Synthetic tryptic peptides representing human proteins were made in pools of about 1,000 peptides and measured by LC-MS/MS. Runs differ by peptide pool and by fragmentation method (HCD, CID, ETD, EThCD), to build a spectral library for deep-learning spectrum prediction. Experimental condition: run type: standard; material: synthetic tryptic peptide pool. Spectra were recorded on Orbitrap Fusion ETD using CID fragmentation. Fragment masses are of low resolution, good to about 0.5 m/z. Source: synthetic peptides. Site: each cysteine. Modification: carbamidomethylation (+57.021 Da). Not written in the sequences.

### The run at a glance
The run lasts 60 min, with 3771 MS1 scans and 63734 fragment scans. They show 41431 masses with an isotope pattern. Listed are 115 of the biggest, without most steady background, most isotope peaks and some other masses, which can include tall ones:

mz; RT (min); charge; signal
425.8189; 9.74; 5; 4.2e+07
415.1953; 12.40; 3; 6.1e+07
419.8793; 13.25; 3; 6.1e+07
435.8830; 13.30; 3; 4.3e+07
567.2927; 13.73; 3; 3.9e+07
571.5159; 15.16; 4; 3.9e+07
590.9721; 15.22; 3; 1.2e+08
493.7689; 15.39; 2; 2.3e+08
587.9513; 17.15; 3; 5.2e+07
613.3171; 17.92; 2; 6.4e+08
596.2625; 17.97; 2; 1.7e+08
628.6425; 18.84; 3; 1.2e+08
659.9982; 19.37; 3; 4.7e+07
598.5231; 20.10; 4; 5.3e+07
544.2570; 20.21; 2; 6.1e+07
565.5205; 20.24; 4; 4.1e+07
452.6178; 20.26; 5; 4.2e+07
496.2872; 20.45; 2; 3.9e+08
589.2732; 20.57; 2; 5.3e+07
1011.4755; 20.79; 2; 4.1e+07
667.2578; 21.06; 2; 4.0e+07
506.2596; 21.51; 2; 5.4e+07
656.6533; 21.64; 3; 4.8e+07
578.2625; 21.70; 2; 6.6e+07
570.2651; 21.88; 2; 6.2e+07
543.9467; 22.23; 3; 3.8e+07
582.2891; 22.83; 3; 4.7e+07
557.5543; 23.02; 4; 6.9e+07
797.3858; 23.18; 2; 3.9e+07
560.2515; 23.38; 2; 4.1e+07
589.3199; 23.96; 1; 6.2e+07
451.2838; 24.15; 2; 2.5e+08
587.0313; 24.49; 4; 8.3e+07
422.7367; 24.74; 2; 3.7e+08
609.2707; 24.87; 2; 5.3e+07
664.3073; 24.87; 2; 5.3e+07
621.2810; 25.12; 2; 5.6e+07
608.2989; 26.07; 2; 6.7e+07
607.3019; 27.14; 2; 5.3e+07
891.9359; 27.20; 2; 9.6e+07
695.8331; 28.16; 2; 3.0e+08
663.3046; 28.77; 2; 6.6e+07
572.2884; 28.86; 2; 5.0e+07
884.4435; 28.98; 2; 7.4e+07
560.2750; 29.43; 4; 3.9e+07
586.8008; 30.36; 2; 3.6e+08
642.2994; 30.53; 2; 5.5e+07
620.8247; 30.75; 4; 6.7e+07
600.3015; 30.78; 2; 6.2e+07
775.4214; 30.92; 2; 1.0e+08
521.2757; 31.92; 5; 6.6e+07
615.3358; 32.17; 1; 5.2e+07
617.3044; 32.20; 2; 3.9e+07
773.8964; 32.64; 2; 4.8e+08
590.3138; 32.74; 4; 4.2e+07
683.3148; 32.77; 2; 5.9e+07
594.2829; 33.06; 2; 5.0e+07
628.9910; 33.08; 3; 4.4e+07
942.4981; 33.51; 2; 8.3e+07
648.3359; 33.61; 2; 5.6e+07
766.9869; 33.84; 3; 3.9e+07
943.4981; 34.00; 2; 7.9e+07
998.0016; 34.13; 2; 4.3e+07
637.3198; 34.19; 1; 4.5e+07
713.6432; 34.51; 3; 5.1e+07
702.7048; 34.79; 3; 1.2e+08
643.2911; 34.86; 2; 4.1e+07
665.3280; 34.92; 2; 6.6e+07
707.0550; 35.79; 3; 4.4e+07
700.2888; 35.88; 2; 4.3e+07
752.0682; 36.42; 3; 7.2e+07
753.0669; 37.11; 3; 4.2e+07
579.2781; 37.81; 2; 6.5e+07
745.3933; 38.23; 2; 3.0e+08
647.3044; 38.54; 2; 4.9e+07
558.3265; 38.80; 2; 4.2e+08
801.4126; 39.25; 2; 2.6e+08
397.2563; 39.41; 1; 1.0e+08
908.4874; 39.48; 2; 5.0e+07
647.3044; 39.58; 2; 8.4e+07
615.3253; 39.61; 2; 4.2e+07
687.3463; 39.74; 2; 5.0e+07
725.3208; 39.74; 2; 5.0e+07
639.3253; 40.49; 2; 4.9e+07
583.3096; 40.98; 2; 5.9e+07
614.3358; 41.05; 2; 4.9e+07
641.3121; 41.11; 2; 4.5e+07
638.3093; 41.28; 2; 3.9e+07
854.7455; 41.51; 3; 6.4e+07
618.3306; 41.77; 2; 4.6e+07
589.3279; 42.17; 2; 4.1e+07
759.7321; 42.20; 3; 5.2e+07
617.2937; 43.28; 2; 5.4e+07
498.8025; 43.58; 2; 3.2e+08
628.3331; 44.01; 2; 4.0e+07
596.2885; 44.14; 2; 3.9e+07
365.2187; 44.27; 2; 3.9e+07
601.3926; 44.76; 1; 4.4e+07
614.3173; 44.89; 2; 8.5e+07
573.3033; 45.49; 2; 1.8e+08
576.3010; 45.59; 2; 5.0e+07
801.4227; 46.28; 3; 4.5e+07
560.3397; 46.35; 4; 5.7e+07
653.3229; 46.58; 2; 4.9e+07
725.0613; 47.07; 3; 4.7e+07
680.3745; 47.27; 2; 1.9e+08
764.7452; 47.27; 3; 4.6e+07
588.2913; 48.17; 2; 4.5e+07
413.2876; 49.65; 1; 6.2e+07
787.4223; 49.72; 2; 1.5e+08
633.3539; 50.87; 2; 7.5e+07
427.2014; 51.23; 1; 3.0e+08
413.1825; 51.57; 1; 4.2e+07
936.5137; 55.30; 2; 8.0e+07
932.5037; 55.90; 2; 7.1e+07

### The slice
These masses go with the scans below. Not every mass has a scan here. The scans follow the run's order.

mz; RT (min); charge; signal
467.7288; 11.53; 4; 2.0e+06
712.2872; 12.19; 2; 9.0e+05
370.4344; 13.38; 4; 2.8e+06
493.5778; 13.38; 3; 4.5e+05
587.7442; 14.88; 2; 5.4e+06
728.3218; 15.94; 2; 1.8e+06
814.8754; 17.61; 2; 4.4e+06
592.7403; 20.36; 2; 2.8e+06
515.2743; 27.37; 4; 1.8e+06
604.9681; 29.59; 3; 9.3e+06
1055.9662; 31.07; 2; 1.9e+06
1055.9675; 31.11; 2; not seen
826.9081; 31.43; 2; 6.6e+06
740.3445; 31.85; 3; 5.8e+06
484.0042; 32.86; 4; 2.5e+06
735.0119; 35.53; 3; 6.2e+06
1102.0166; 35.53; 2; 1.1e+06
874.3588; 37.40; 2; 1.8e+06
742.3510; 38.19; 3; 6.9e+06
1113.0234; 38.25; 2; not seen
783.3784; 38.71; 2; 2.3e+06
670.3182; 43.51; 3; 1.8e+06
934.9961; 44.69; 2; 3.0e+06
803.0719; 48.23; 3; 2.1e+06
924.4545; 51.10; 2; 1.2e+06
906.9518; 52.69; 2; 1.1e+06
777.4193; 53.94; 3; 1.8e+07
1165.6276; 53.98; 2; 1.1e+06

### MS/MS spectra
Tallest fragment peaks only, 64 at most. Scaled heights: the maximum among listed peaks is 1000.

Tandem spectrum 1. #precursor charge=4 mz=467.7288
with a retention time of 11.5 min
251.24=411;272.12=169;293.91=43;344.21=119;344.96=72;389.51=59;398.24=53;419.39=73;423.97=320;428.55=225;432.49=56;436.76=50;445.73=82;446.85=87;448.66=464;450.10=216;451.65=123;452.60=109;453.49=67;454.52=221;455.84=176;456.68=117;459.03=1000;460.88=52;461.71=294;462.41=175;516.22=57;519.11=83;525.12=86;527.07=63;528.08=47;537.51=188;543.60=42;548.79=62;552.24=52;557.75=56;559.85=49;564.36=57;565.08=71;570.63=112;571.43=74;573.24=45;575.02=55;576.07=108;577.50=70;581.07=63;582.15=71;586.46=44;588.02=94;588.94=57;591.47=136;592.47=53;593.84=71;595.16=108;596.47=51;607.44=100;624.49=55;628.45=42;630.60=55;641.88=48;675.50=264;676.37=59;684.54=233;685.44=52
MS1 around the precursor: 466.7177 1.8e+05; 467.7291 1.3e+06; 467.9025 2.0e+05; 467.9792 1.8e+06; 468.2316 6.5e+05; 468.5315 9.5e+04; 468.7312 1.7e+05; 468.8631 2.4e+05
Likeliest peptide: ASHSSSHTSGIEADTKPR
Probability correct: 0.99
Annotation: 272.12 y2; 251.24 y4 2+; 344.21 y6 2+; 537.51 y10 2+; 588.02 y11 2+; 525.12 y15 3+; 591.47 b12 2+; 684.54 b14 2+; 675.50 b14-H2O 2+

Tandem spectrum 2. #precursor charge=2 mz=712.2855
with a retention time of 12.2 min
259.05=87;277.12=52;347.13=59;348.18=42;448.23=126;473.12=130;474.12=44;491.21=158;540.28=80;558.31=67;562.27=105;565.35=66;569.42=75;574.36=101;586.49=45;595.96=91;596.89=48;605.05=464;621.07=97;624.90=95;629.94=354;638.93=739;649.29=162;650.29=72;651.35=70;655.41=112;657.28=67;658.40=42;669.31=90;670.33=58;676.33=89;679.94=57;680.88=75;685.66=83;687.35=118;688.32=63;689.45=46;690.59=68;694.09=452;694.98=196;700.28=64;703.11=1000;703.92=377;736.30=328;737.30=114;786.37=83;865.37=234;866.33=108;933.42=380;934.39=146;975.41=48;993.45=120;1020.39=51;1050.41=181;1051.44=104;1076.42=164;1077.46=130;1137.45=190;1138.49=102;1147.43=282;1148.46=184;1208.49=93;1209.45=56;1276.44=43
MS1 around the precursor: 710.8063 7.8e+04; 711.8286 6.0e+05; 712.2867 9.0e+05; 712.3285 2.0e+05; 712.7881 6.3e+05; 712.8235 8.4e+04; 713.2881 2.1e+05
Likeliest peptide: CDAGSPSKDSAAEE
Probability correct: 0.99
Annotation: 277.12 y2; 348.18 y3; 933.42 y9; 1020.39 y10; 1077.46 y11; 1148.46 y12; 347.13 b3; 491.21 b5; 1076.42 b11; 1147.43 b12; 574.36 b12 2+; 1276.44 b13; 638.93 b13 2+; 473.12 b5-H2O; 657.28 b7-H2O; 786.37 b8-NH3; 629.94 b13-H2O 2+; 259.05 y2-H2O or b2-NH3; 703.11 precursor-H2O 2+; 934.39 y9 iso1

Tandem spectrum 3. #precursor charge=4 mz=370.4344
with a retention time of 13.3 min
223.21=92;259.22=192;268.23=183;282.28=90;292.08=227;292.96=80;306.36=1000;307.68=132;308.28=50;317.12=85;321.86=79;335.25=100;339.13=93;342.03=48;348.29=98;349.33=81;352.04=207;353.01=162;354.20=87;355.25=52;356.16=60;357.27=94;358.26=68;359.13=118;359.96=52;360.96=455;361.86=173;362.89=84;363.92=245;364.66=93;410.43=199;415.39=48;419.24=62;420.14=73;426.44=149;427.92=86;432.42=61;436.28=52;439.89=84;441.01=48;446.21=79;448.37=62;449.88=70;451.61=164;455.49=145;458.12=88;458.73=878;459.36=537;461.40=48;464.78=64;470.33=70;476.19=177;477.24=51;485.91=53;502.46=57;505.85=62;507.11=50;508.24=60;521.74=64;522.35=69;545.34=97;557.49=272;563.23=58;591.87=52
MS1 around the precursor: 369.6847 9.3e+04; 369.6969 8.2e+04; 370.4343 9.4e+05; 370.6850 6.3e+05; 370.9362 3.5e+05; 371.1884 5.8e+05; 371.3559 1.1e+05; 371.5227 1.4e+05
Likeliest peptide: PSYAGSPVHHAAER
Probability correct: 0.99
Annotation: 446.21 y4; 360.96 y6 2+; 410.43 y7 2+; 458.73 y8 2+; 306.36 y8 3+; 419.24 b4; 476.19 b5; 563.23 b6; 477.24 b5 iso1

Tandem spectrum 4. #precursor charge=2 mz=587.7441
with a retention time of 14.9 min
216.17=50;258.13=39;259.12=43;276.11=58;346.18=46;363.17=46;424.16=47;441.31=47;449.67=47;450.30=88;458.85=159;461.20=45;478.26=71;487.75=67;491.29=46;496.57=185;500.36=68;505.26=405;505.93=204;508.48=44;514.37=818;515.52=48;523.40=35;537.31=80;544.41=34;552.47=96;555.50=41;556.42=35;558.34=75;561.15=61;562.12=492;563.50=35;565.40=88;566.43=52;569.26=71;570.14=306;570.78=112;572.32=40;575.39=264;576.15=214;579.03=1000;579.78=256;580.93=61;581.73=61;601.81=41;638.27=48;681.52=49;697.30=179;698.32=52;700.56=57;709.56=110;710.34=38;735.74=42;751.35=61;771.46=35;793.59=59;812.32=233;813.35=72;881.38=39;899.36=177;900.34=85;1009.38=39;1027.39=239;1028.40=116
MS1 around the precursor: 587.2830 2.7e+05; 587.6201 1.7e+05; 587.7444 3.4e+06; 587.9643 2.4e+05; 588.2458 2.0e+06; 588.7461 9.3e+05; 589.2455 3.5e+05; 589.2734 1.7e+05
Likeliest peptide: SGAAHLCDSQE
Probability correct: 0.99
Annotation: 276.11 y2; 363.17 y3; 478.26 y4; 638.27 y5; 751.35 y6; 216.17 b3; 424.16 b5; 537.31 b6; 697.30 b7; 812.32 b8; 899.36 b9; 450.30 b9 2+; 1027.39 b10; 514.37 b10 2+; 258.13 y2-H2O; 346.18 y3-NH3; 461.20 y4-NH3; 881.38 b9-H2O; 1009.38 b10-H2O; 505.26 b10-H2O 2+; 579.03 precursor-H2O 2+; 698.32 b7 iso1; 813.35 b8 iso1; 900.34 b9 iso1; 1028.40 b10 iso1

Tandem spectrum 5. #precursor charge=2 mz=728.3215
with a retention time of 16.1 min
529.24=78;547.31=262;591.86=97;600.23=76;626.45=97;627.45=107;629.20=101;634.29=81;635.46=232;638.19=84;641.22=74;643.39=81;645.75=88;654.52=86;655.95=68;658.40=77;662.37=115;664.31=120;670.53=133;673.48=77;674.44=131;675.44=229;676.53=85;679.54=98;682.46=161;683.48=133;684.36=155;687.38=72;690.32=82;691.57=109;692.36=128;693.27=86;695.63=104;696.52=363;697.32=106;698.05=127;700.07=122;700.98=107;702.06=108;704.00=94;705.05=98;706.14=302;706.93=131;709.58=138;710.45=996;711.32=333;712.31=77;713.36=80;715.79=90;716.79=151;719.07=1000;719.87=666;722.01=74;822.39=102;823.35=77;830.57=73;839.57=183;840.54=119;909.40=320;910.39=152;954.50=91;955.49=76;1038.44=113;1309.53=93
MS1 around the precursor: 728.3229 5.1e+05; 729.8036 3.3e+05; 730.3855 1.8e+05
Likeliest peptide: DASGSESFQSNAQK
Probability correct: 0.99
Annotation: 675.44 y6; 822.39 y7; 1038.44 y9; 591.86 y11 2+; 635.46 y12 2+; 634.29 b7; 1309.53 b13; 658.40 y6-NH3; 547.31 y5 or b6; 909.40 y8 or b9; 719.07 precursor-H2O 2+; 676.53 y6 iso1

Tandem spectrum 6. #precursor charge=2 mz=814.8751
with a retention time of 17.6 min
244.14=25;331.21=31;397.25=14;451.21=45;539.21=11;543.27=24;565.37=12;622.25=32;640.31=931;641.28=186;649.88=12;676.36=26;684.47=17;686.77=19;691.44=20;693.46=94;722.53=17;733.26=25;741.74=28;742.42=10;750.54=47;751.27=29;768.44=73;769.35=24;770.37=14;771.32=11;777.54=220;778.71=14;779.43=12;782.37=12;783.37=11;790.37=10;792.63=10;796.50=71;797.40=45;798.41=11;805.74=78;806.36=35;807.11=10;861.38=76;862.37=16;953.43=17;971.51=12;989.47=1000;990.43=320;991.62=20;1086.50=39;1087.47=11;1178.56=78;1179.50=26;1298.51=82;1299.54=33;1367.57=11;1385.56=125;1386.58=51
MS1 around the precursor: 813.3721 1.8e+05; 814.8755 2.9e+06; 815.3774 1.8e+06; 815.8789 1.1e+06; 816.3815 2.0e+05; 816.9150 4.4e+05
Likeliest peptide: GAGAGHPGAGGAQPPDSPAG
Probability correct: 0.99
Annotation: 244.14 y3; 331.21 y4; 543.27 y6; 640.31 y7; 768.44 y8; 1178.56 y14; 451.21 b6; 676.36 b9; 733.26 b10; 790.37 b11; 861.38 b12; 989.47 b13; 1086.50 b14; 1298.51 b16; 1385.56 b17; 693.46 b17 2+; 622.25 y7-H2O; 1367.57 b17-H2O; 777.54 b19 2+ or y19-H2O 2+; 641.28 y7 iso1; 769.35 y8 iso1; 862.37 b12 iso1; 990.43 b13 iso1; 1087.47 b14 iso1; 1179.50 y14 iso1; 1299.54 b16 iso1; 1386.58 b17 iso1

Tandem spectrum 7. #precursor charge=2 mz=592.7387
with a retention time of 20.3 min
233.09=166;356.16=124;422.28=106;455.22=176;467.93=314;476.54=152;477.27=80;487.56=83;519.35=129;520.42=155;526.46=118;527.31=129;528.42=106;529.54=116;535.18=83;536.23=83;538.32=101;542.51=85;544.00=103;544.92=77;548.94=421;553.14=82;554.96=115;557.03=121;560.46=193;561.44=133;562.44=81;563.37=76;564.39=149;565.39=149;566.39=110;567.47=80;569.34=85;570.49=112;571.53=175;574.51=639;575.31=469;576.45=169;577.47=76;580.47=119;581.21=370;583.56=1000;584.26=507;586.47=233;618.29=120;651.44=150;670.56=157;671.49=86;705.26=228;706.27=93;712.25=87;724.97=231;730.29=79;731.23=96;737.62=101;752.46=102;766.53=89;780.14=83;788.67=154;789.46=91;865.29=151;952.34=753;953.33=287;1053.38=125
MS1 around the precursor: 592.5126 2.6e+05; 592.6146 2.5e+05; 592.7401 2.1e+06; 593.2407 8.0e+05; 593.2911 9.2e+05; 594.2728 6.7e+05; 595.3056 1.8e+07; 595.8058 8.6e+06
Likeliest peptide: MTSCSYVAHE
Probability correct: 0.99
Annotation: 356.16 y3; 455.22 y4; 618.29 y5; 705.26 y6; 865.29 y7; 952.34 y8; 1053.38 y9; 527.31 y9 2+; 233.09 b2; 730.29 b6; 712.25 b6-H2O; 583.56 precursor-H2O 2+; 706.27 y6 iso1; 953.33 y8 iso1

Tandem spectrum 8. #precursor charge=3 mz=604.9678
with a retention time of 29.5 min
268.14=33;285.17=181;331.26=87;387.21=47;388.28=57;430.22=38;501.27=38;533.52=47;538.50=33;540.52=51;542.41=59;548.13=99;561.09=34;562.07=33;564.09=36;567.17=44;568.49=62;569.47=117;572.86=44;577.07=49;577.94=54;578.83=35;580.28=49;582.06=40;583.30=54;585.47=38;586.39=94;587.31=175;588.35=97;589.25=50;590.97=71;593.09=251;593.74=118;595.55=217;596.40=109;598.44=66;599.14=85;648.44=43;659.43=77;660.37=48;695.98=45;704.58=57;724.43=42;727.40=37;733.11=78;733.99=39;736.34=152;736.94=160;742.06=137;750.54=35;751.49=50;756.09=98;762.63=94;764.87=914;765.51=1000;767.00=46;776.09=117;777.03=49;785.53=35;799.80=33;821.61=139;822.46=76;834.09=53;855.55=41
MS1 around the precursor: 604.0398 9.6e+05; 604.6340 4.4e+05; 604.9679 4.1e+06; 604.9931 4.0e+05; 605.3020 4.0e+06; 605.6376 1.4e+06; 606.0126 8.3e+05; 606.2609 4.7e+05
Likeliest peptide: NGIGPGSHSEFAASIGSPK
Probability correct: 0.99
Annotation: 331.26 y3; 388.28 y4; 501.27 y5; 736.34 y15 2+; 764.87 y16 2+; 821.61 y17 2+; 548.13 y17 3+; 285.17 b3; 583.30 b7; 742.06 b16 2+; 756.09 y16-H2O 2+; 599.14 precursor-H2O 3+

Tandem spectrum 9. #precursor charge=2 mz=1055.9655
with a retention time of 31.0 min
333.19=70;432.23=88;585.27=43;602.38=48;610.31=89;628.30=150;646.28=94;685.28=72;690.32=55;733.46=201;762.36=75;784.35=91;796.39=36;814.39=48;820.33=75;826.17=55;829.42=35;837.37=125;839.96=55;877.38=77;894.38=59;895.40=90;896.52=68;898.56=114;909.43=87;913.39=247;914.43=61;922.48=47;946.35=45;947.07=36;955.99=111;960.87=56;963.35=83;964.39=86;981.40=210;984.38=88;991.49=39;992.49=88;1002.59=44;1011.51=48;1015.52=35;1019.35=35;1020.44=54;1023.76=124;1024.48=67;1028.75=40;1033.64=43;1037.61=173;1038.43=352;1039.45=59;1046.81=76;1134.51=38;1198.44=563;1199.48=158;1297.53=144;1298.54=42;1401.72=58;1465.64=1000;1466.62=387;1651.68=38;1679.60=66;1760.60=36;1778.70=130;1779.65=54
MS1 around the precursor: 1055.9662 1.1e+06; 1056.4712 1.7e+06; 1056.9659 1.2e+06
Likeliest peptide: LDGSGSEPAVCEM[Oxidation]CGIVGTR
Probability correct: 0.99
Annotation: 333.19 y3; 432.23 y4; 602.38 y6; 762.36 y7; 909.43 y8; 1038.43 y9; 1198.44 y10; 1297.53 y11; 1465.64 y13; 733.46 y13 2+; 646.28 b7; 814.39 b9; 913.39 b10; 1679.60 b16; 1778.70 b17; 585.27 y6-NH3; 1020.44 y9-H2O; 628.30 b7-H2O; 796.39 b9-H2O; 895.40 b10-H2O; 1760.60 b17-H2O; 1651.68 a16; 914.43 b10 iso1; 1039.45 y9 iso1; 1199.48 y10 iso1; 1298.54 y11 iso1; 1466.62 y13 iso1; 1779.65 b17 iso1

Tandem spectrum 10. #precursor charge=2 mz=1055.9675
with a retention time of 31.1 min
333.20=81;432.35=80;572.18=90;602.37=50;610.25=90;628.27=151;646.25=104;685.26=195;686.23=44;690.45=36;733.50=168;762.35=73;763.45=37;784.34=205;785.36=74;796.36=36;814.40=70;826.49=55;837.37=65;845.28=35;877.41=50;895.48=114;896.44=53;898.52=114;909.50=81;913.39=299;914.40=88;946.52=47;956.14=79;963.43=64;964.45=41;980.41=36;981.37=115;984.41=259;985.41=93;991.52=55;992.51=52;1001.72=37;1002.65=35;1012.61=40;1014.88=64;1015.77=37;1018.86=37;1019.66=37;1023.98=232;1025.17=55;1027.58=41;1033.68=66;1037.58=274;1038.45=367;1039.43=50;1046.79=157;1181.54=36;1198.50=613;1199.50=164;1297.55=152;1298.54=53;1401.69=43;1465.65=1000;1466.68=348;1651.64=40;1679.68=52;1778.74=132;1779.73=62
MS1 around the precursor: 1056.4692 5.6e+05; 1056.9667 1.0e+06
Same precursor as scan 9 and at about the same time. Recurring here: scan 9's y6, y7, y8, y9, y10, y11, y13 and y13 2+.
Likeliest peptide: LDGSGSEPAVCEM[Oxidation]CGIVGTR
Probability correct: 0.99
Annotation: 333.20 y3; 432.35 y4; 602.37 y6; 762.35 y7; 909.50 y8; 1038.45 y9; 1198.50 y10; 1297.55 y11; 685.26 y12 2+; 1465.65 y13; 733.50 y13 2+; 646.25 b7; 814.40 b9; 913.39 b10; 1679.68 b16; 1778.74 b17; 1181.54 y10-NH3; 628.27 b7-H2O; 796.36 b9-H2O; 895.48 b10-H2O; 1651.64 a16; 1046.79 precursor-H2O 2+; 763.45 y7 iso1; 896.44 b10-H2O iso1; 914.40 b10 iso1; 1039.43 y9 iso1; 1199.50 y10 iso1; 1298.54 y11 iso1; 1466.68 y13 iso1; 1779.73 b17 iso1

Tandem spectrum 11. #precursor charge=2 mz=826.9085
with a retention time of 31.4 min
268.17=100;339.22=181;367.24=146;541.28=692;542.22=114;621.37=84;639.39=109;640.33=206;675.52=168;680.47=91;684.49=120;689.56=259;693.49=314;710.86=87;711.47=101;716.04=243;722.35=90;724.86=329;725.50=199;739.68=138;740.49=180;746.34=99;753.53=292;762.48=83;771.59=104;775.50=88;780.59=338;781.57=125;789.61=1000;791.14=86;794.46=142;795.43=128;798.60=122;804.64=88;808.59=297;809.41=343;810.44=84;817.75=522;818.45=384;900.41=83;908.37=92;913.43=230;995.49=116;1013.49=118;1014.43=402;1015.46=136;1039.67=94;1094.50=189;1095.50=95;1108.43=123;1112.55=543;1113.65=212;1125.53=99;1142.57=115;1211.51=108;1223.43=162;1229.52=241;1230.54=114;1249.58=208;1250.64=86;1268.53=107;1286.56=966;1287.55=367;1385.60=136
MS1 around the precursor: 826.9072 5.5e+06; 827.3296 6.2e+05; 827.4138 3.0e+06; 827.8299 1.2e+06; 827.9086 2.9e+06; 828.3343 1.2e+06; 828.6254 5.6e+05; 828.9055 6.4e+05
Likeliest peptide: GPLVGSQTCLVHQAEG
Probability correct: 0.99
Annotation: 541.28 y5; 640.33 y6; 913.43 y8; 1014.43 y9; 1142.57 y10; 1229.52 y11; 1286.56 y12; 1385.60 y13; 693.49 y13 2+; 798.60 y15 2+; 268.17 b3; 367.24 b4; 639.39 b7; 740.49 b8; 900.41 b9; 1013.49 b10; 1112.55 b11; 1249.58 b12; 724.86 b14 2+; 1125.53 y10-NH3; 1211.51 y11-H2O; 1268.53 y12-H2O; 621.37 b7-H2O; 722.35 b8-H2O; 995.49 b10-H2O; 1094.50 b11-H2O; 339.22 a4; 789.61 b15 2+ or y15-H2O 2+; 817.75 precursor-H2O 2+; 542.22 y5 iso1; 1015.46 y9 iso1; 1113.65 b11 iso1; 1230.54 y11 iso1; 1250.64 b12 iso1; 1287.55 y12 iso1

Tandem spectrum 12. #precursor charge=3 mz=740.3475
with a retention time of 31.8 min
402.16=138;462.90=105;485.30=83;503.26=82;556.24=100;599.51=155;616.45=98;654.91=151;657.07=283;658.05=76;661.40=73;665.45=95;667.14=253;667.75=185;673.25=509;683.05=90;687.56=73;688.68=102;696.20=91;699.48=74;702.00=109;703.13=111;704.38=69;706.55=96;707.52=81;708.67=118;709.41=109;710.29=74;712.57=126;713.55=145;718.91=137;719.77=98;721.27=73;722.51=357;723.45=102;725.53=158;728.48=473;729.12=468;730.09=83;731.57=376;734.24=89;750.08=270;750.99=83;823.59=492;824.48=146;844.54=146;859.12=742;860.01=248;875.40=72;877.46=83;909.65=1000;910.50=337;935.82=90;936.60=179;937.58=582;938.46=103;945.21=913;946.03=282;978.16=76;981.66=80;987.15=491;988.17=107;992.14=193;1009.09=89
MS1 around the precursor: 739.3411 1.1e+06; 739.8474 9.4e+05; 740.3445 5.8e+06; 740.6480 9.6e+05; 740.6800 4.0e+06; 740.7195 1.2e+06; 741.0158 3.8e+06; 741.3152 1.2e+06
Likeliest peptide: DSQATAM[Oxidation]SVDCLGQHAVLSGR
Probability correct: 0.99
Annotation: 462.90 y9 2+; 599.51 y11 2+; 657.07 y12 2+; 706.55 y13 2+; 750.08 y14 2+; 823.59 y15 2+; 859.12 y16 2+; 909.65 y17 2+; 945.21 y18 2+; 1009.09 y19 2+; 673.25 y19 3+; 402.16 b4; 503.26 b5; 721.27 b7; 485.30 b5-H2O; 556.24 b6-H2O; 704.38 b7-NH3

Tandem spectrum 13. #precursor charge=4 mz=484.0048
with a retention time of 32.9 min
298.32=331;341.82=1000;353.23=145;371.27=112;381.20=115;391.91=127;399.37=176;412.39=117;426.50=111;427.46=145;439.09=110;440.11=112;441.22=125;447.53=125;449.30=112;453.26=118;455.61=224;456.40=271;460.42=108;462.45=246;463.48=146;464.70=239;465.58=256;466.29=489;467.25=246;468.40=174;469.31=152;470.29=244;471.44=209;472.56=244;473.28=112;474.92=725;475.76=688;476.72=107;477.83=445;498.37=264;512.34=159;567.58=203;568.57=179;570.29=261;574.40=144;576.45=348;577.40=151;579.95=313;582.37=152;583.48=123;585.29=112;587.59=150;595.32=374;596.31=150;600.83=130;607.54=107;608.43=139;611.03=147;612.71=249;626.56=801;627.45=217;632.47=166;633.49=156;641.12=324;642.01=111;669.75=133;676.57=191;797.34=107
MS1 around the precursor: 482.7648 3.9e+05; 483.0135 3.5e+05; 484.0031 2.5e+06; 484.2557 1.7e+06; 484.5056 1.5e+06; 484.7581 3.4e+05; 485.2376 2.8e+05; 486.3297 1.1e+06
Likeliest peptide: PVKQEAEGLALDSPWHR
Probability correct: 0.99
Annotation: 498.37 y3; 595.32 y4; 298.32 y4 2+; 341.82 y5 2+; 797.34 y6; 576.45 y10 2+; 641.12 y11 2+; 676.57 y12 2+; 579.95 y15 3+; 453.26 b4; 582.37 b5; 391.91 b7 2+; 512.34 b10 2+; 626.56 b12 2+; 596.31 y4 iso1

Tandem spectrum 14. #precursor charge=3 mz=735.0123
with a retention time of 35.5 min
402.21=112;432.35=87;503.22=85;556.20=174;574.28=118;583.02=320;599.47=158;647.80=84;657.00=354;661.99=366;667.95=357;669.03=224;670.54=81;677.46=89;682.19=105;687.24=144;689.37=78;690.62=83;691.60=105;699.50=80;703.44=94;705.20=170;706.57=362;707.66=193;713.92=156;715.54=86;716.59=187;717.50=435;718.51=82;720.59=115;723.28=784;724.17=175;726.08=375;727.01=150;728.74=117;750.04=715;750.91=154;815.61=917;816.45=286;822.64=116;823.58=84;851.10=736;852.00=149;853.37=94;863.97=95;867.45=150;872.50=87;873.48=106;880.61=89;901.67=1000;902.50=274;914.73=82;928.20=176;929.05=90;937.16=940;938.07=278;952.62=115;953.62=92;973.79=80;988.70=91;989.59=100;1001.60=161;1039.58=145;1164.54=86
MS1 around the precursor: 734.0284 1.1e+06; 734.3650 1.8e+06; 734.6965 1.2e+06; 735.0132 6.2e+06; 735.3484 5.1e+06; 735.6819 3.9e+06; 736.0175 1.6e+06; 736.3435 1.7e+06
Relative to scan 12, the neutral mass is about 16.01 Da lighter. Shared peaks include scan 12's b4, b5, y11 2+, y12 2+, y13 2+ and y14 2+. Moved by the same mass, divided by the ion's charge: scan 12's b7 to 705.20, y15 2+ to 815.61, y16 2+ to 851.10, y17 2+ to 901.67, y18 2+ to 937.16.
Likeliest peptide: DSQATAMSVDCLGQHAVLSGR
Probability correct: 0.99
Annotation: 432.35 y4; 867.45 y8; 599.47 y11 2+; 657.00 y12 2+; 706.57 y13 2+; 750.04 y14 2+; 815.61 y15 2+; 851.10 y16 2+; 901.67 y17 2+; 937.16 y18 2+; 667.95 y19 3+; 402.21 b4; 503.22 b5; 574.28 b6; 705.20 b7; 556.20 b6-H2O; 687.24 b7-H2O; 873.48 b9-H2O

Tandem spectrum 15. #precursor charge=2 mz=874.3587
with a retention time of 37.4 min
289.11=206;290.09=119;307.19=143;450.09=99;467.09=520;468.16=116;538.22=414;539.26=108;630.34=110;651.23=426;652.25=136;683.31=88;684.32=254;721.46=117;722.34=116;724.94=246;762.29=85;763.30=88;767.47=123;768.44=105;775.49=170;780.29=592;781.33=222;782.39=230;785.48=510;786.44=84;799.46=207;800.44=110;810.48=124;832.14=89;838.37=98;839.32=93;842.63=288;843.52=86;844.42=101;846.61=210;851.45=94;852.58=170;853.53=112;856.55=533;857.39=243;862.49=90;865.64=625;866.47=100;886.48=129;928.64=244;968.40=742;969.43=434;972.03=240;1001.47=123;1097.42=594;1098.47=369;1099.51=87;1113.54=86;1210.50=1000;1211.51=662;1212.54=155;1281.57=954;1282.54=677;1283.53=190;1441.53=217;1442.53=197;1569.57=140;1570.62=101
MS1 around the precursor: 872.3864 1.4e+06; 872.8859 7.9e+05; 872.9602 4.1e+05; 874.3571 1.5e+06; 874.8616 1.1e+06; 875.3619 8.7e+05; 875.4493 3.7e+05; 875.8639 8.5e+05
Likeliest peptide: YYEHEFVELACQC
Probability correct: 0.99
Annotation: 307.19 y2; 467.09 y3; 538.22 y4; 651.23 y5; 780.29 y6; 968.40 b7; 1097.42 b8; 1210.50 b9; 1281.57 b10; 1441.53 b11; 721.46 b11 2+; 1569.57 b12; 785.48 b12 2+; 289.11 y2-H2O; 450.09 y3-NH3; 762.29 y6-H2O; 865.64 precursor-H2O 2+; 468.16 y3 iso1; 539.26 y4 iso1; 652.25 y5 iso1; 781.33 y6 iso1; 969.43 b7 iso1; 1098.47 b8 iso1; 1211.51 b9 iso1; 1282.54 b10 iso1; 1442.53 b11 iso1; 1570.62 b12 iso1

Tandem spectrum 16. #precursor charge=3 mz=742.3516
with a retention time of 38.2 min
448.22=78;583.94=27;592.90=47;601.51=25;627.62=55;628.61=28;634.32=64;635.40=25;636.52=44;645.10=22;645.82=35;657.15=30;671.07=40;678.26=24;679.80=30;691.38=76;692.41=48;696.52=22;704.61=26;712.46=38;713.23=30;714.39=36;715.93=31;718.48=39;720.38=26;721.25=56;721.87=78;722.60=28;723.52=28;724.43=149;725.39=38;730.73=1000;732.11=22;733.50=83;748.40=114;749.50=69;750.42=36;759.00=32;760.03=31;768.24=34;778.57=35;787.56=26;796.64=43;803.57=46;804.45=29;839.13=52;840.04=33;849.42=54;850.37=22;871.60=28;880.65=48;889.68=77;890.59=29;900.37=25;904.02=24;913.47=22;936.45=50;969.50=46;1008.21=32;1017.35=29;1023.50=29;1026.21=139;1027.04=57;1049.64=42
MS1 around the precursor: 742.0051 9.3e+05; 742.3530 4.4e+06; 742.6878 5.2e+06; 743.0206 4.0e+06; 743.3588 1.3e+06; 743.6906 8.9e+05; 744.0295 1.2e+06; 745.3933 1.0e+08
Likeliest peptide: GGNSYHALLSTTSSTGGWCIR
Probability correct: 0.99
Annotation: 448.22 y3; 634.32 y4; 691.38 y5; 748.40 y6; 849.42 y7; 936.45 y8; 1023.50 y9; 913.47 b9; 1026.21 b20 2+; 730.73 b15-H2O 2+ or b15-NH3 2+; 635.40 y4 iso1; 749.50 y6 iso1; 850.37 y7 iso1

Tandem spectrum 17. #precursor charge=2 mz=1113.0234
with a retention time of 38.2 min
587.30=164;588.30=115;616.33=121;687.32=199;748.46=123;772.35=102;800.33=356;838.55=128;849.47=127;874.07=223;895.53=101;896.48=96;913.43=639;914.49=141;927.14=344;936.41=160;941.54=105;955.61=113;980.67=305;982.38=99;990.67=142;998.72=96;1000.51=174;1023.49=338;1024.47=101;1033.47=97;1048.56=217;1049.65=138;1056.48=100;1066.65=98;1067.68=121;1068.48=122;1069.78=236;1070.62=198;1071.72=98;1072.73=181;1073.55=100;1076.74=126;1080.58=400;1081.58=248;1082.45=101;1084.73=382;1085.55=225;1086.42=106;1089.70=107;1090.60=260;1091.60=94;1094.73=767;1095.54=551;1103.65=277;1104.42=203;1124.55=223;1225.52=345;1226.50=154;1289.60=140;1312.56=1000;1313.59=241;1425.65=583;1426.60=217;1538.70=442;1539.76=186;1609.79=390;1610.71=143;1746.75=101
The same neutral mass as scan 16, at another charge and at about the same time. Recurring here: that scan's b9, y6, y7, y8 and y9.
Likeliest peptide: GGNSYHALLSTTSSTGGWCIR
Probability correct: 0.99
Annotation: 748.46 y6; 849.47 y7; 936.41 y8; 1023.49 y9; 1124.55 y10; 1225.52 y11; 1312.56 y12; 1425.65 y13; 1538.70 y14; 1609.79 y15; 1746.75 y16; 874.07 y16 2+; 955.61 y17 2+; 1084.73 y20 2+; 687.32 b7; 800.33 b8; 913.43 b9; 1000.51 b10; 1289.60 b13; 982.38 b10-H2O; 772.35 a8; 616.33 b6 or y4-H2O; 914.49 b9 iso1; 1024.47 y9 iso1; 1226.50 y11 iso1; 1313.59 y12 iso1; 1426.60 y13 iso1; 1539.76 y14 iso1; 1610.71 y15 iso1

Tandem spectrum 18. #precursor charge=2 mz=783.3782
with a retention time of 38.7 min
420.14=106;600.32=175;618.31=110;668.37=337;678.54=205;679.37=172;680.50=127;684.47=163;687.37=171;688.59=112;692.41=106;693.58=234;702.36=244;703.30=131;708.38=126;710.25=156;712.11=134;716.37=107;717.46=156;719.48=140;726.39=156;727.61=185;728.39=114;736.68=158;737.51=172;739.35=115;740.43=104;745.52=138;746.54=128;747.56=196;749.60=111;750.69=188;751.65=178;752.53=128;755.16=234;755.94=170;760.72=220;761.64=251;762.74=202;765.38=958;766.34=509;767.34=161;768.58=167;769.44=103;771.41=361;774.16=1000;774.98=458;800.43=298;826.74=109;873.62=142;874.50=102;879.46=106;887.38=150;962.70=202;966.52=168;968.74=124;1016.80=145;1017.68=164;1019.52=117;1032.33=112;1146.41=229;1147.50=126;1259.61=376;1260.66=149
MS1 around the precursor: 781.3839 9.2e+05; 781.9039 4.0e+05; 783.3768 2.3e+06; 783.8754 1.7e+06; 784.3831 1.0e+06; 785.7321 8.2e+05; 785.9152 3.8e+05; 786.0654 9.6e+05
Likeliest peptide: KEDNLSLSCVIGSSG
Probability correct: 0.99
Annotation: 420.14 y5; 679.37 y7; 766.34 y8; 879.46 y9; 966.52 y10; 600.32 b5; 687.37 b6; 800.43 b7; 887.38 b8; 1259.61 b11; 774.16 precursor-H2O 2+; 767.34 y8 iso1; 1260.66 b11 iso1

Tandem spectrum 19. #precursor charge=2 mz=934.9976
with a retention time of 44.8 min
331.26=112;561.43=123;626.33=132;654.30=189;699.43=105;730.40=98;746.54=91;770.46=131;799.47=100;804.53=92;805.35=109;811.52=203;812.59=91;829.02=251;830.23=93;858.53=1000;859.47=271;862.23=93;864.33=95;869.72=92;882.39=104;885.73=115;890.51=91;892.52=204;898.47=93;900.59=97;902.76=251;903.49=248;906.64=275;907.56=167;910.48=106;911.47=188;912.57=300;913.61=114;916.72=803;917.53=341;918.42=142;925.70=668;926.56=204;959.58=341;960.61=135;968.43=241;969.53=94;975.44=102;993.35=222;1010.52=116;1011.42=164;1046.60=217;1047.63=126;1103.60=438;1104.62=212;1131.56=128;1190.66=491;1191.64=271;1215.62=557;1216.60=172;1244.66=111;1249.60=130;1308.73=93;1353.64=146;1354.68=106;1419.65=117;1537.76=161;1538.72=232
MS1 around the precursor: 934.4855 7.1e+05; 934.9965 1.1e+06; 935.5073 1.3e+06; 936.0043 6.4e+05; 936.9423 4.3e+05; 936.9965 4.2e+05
Likeliest peptide: VITDSYSGSTPSITSLIK
Probability correct: 0.99
Annotation: 561.43 y5; 858.53 y8; 959.58 y9; 1046.60 y10; 1103.60 y11; 1190.66 y12; 1353.64 y13; 829.02 y16 2+; 885.73 y17 2+; 910.48 b9; 1011.42 b10; 1308.73 b13; 1537.76 y15-H2O; 1538.72 y15-NH3; 805.35 b8-H2O; 993.35 b10-H2O; 882.39 a9; 925.70 precursor-H2O 2+; 859.47 y8 iso1; 960.61 y9 iso1; 1047.63 y10 iso1; 1104.62 y11 iso1; 1191.64 y12 iso1; 1354.68 y13 iso1

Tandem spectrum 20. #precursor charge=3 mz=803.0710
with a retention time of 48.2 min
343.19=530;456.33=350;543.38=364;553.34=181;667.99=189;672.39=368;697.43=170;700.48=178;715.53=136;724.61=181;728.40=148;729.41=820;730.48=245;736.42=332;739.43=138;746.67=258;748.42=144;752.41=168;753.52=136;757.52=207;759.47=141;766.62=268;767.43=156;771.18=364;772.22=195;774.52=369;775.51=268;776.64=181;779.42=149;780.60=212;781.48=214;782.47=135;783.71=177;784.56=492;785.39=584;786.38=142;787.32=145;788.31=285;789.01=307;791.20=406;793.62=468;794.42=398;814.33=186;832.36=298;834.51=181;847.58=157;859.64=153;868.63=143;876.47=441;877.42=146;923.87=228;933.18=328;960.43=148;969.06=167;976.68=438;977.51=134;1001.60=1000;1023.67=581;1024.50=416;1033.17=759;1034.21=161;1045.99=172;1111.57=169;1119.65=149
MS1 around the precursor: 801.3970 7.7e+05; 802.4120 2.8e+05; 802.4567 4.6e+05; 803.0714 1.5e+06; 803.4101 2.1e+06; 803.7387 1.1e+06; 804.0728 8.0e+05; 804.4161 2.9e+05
Likeliest peptide: EDCQSLVKPDIVFFGESLPAR
Probability correct: 0.99
Annotation: 343.19 y3; 456.33 y4; 543.38 y5; 672.39 y6; 729.41 y7; 876.47 y8; 1023.67 y9; 724.61 y13 2+; 832.36 b7; 960.43 b8; 766.62 b13 2+; 868.63 b15 2+; 933.18 b16 2+; 976.68 b17 2+; 1033.17 b18 2+; 814.33 b7-H2O; 757.52 b13-H2O 2+; 730.48 y7 iso1; 877.42 y8 iso1; 1024.50 y9 iso1

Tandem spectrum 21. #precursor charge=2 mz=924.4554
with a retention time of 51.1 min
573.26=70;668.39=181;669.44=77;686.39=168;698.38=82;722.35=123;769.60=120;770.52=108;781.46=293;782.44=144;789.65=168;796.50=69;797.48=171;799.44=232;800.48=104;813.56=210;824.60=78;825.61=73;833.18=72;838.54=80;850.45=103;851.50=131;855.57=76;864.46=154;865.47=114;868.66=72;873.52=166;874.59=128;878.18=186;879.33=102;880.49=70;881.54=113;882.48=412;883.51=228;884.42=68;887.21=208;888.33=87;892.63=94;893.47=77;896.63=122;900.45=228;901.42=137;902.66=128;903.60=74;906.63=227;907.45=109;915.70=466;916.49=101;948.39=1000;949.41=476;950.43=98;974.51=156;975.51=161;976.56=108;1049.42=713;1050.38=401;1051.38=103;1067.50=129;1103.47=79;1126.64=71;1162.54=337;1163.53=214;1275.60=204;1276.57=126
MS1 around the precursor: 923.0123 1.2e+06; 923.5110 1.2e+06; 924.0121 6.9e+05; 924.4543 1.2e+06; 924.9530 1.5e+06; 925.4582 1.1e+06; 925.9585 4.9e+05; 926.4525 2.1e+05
Likeliest peptide: TPTCLLLTPEGAFHSFG
Probability correct: 0.99
Annotation: 722.35 y7; 948.39 y9; 1049.42 y10; 1162.54 y11; 1275.60 y12; 573.26 b5; 686.39 b6; 799.44 b7; 900.45 b8; 1126.64 b10; 833.18 y8-H2O; 668.39 b6-H2O; 781.46 b7-H2O; 882.48 b8-H2O; 915.70 precursor-H2O 2+; 669.44 b6-H2O iso1; 782.44 b7-H2O iso1; 800.48 b7 iso1; 883.51 b8-H2O iso1; 901.42 b8 iso1; 949.41 y9 iso1; 1050.38 y10 iso1; 1163.53 y11 iso1; 1276.57 y12 iso1

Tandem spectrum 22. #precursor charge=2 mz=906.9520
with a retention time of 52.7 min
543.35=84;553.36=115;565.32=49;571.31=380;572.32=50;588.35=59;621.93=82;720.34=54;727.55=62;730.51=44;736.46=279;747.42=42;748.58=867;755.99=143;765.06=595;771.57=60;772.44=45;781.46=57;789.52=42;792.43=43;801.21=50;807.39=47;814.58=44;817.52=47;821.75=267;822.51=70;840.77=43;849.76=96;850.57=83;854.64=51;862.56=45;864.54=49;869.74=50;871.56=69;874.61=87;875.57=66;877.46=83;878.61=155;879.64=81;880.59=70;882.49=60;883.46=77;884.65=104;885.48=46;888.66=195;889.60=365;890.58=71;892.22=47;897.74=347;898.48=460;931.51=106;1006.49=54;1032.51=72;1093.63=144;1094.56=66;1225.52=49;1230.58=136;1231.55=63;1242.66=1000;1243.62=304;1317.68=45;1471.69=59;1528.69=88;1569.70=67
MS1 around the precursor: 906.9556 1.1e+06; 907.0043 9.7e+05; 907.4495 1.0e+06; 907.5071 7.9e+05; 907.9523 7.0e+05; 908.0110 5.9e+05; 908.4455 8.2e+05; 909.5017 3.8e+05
Same neutral mass as scan 8, at another charge, but 23 min later. The peaks in common include scan 8's y15 2+, y16 2+ and y17 2+.
Likeliest peptide: NGIGPGSHSEFAASIGSPK
Probability correct: 0.99
Annotation: 588.35 y6; 730.51 y8; 877.46 y9; 1006.49 y10; 1093.63 y11; 1230.58 y12; 1317.68 y13; 1471.69 y15; 736.46 y15 2+; 1528.69 y16; 765.06 y16 2+; 821.75 y17 2+; 849.76 y18 2+; 720.34 b8; 807.39 b9; 1225.52 b13; 1569.70 b17; 571.31 y6-NH3; 755.99 y16-H2O 2+; 565.32 b7-H2O; 897.74 precursor-H2O 2+; 572.32 y6-NH3 iso1; 1094.56 y11 iso1; 1231.55 y12 iso1

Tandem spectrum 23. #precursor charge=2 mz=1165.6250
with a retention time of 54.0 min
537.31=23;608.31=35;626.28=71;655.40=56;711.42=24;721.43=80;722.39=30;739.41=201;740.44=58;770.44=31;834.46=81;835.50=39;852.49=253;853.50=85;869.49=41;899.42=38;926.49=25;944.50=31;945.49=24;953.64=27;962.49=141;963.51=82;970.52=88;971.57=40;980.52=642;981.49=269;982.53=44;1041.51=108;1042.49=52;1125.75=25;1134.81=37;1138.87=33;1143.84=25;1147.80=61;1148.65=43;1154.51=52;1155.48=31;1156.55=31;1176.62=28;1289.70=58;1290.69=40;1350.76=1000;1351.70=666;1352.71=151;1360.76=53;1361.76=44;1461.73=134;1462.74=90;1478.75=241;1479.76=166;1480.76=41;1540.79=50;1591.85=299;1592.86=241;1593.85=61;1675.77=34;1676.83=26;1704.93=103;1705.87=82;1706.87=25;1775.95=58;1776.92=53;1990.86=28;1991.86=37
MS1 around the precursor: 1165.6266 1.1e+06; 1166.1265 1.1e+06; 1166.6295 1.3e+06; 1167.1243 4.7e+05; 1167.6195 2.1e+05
Likeliest peptide: THTSQAILQPVLAAEDFTIFK
Probability correct: 0.99
Annotation: 655.40 y5; 770.44 y6; 899.42 y7; 970.52 y8; 1041.51 y9; 1154.51 y10; 1350.76 y12; 1478.75 y13; 1591.85 y14; 1704.93 y15; 1775.95 y16; 626.28 b6; 739.41 b7; 852.49 b8; 980.52 b9; 1176.62 b11; 1289.70 b12; 1360.76 b13; 1675.77 b16; 1461.73 y13-NH3; 537.31 b5-H2O; 608.31 b6-H2O; 721.43 b7-H2O; 834.46 b8-H2O; 962.49 b9-H2O; 711.42 a7; 740.44 b7 iso1; 853.50 b8 iso1; 971.57 y8 iso1; 981.49 b9 iso1; 1042.49 y9 iso1; 1155.48 y10 iso1; 1290.69 b12 iso1; 1351.70 y12 iso1; 1361.76 b13 iso1; 1462.74 y13-NH3 iso1; 1479.76 y13 iso1; 1592.86 y14 iso1; 1676.83 b16 iso1; 1705.87 y15 iso1; 1776.92 y16 iso1

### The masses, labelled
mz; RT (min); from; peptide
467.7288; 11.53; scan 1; ASHSSSHTSGIEADTKPR
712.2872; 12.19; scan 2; CDAGSPSKDSAAEE
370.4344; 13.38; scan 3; PSYAGSPVHHAAER
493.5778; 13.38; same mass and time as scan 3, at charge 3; PSYAGSPVHHAAER
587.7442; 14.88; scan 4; SGAAHLCDSQE
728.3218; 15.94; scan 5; DASGSESFQSNAQK
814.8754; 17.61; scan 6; GAGAGHPGAGGAQPPDSPAG
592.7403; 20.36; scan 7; MTSCSYVAHE
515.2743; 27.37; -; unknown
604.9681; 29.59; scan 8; NGIGPGSHSEFAASIGSPK
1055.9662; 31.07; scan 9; LDGSGSEPAVCEM[Oxidation]CGIVGTR
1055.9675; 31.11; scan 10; LDGSGSEPAVCEM[Oxidation]CGIVGTR
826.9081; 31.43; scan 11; GPLVGSQTCLVHQAEG
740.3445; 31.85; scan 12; DSQATAM[Oxidation]SVDCLGQHAVLSGR
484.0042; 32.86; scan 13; PVKQEAEGLALDSPWHR
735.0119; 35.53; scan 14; DSQATAMSVDCLGQHAVLSGR
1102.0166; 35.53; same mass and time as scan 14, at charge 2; DSQATAMSVDCLGQHAVLSGR
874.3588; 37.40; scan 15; YYEHEFVELACQC
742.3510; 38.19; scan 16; GGNSYHALLSTTSSTGGWCIR
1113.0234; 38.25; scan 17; GGNSYHALLSTTSSTGGWCIR
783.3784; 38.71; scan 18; KEDNLSLSCVIGSSG
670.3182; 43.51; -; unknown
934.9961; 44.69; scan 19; VITDSYSGSTPSITSLIK
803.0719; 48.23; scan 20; EDCQSLVKPDIVFFGESLPAR
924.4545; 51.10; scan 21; TPTCLLLTPEGAFHSFG
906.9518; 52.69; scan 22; NGIGPGSHSEFAASIGSPK
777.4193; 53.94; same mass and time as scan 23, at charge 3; THTSQAILQPVLAAEDFTIFK
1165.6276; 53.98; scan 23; THTSQAILQPVLAAEDFTIFK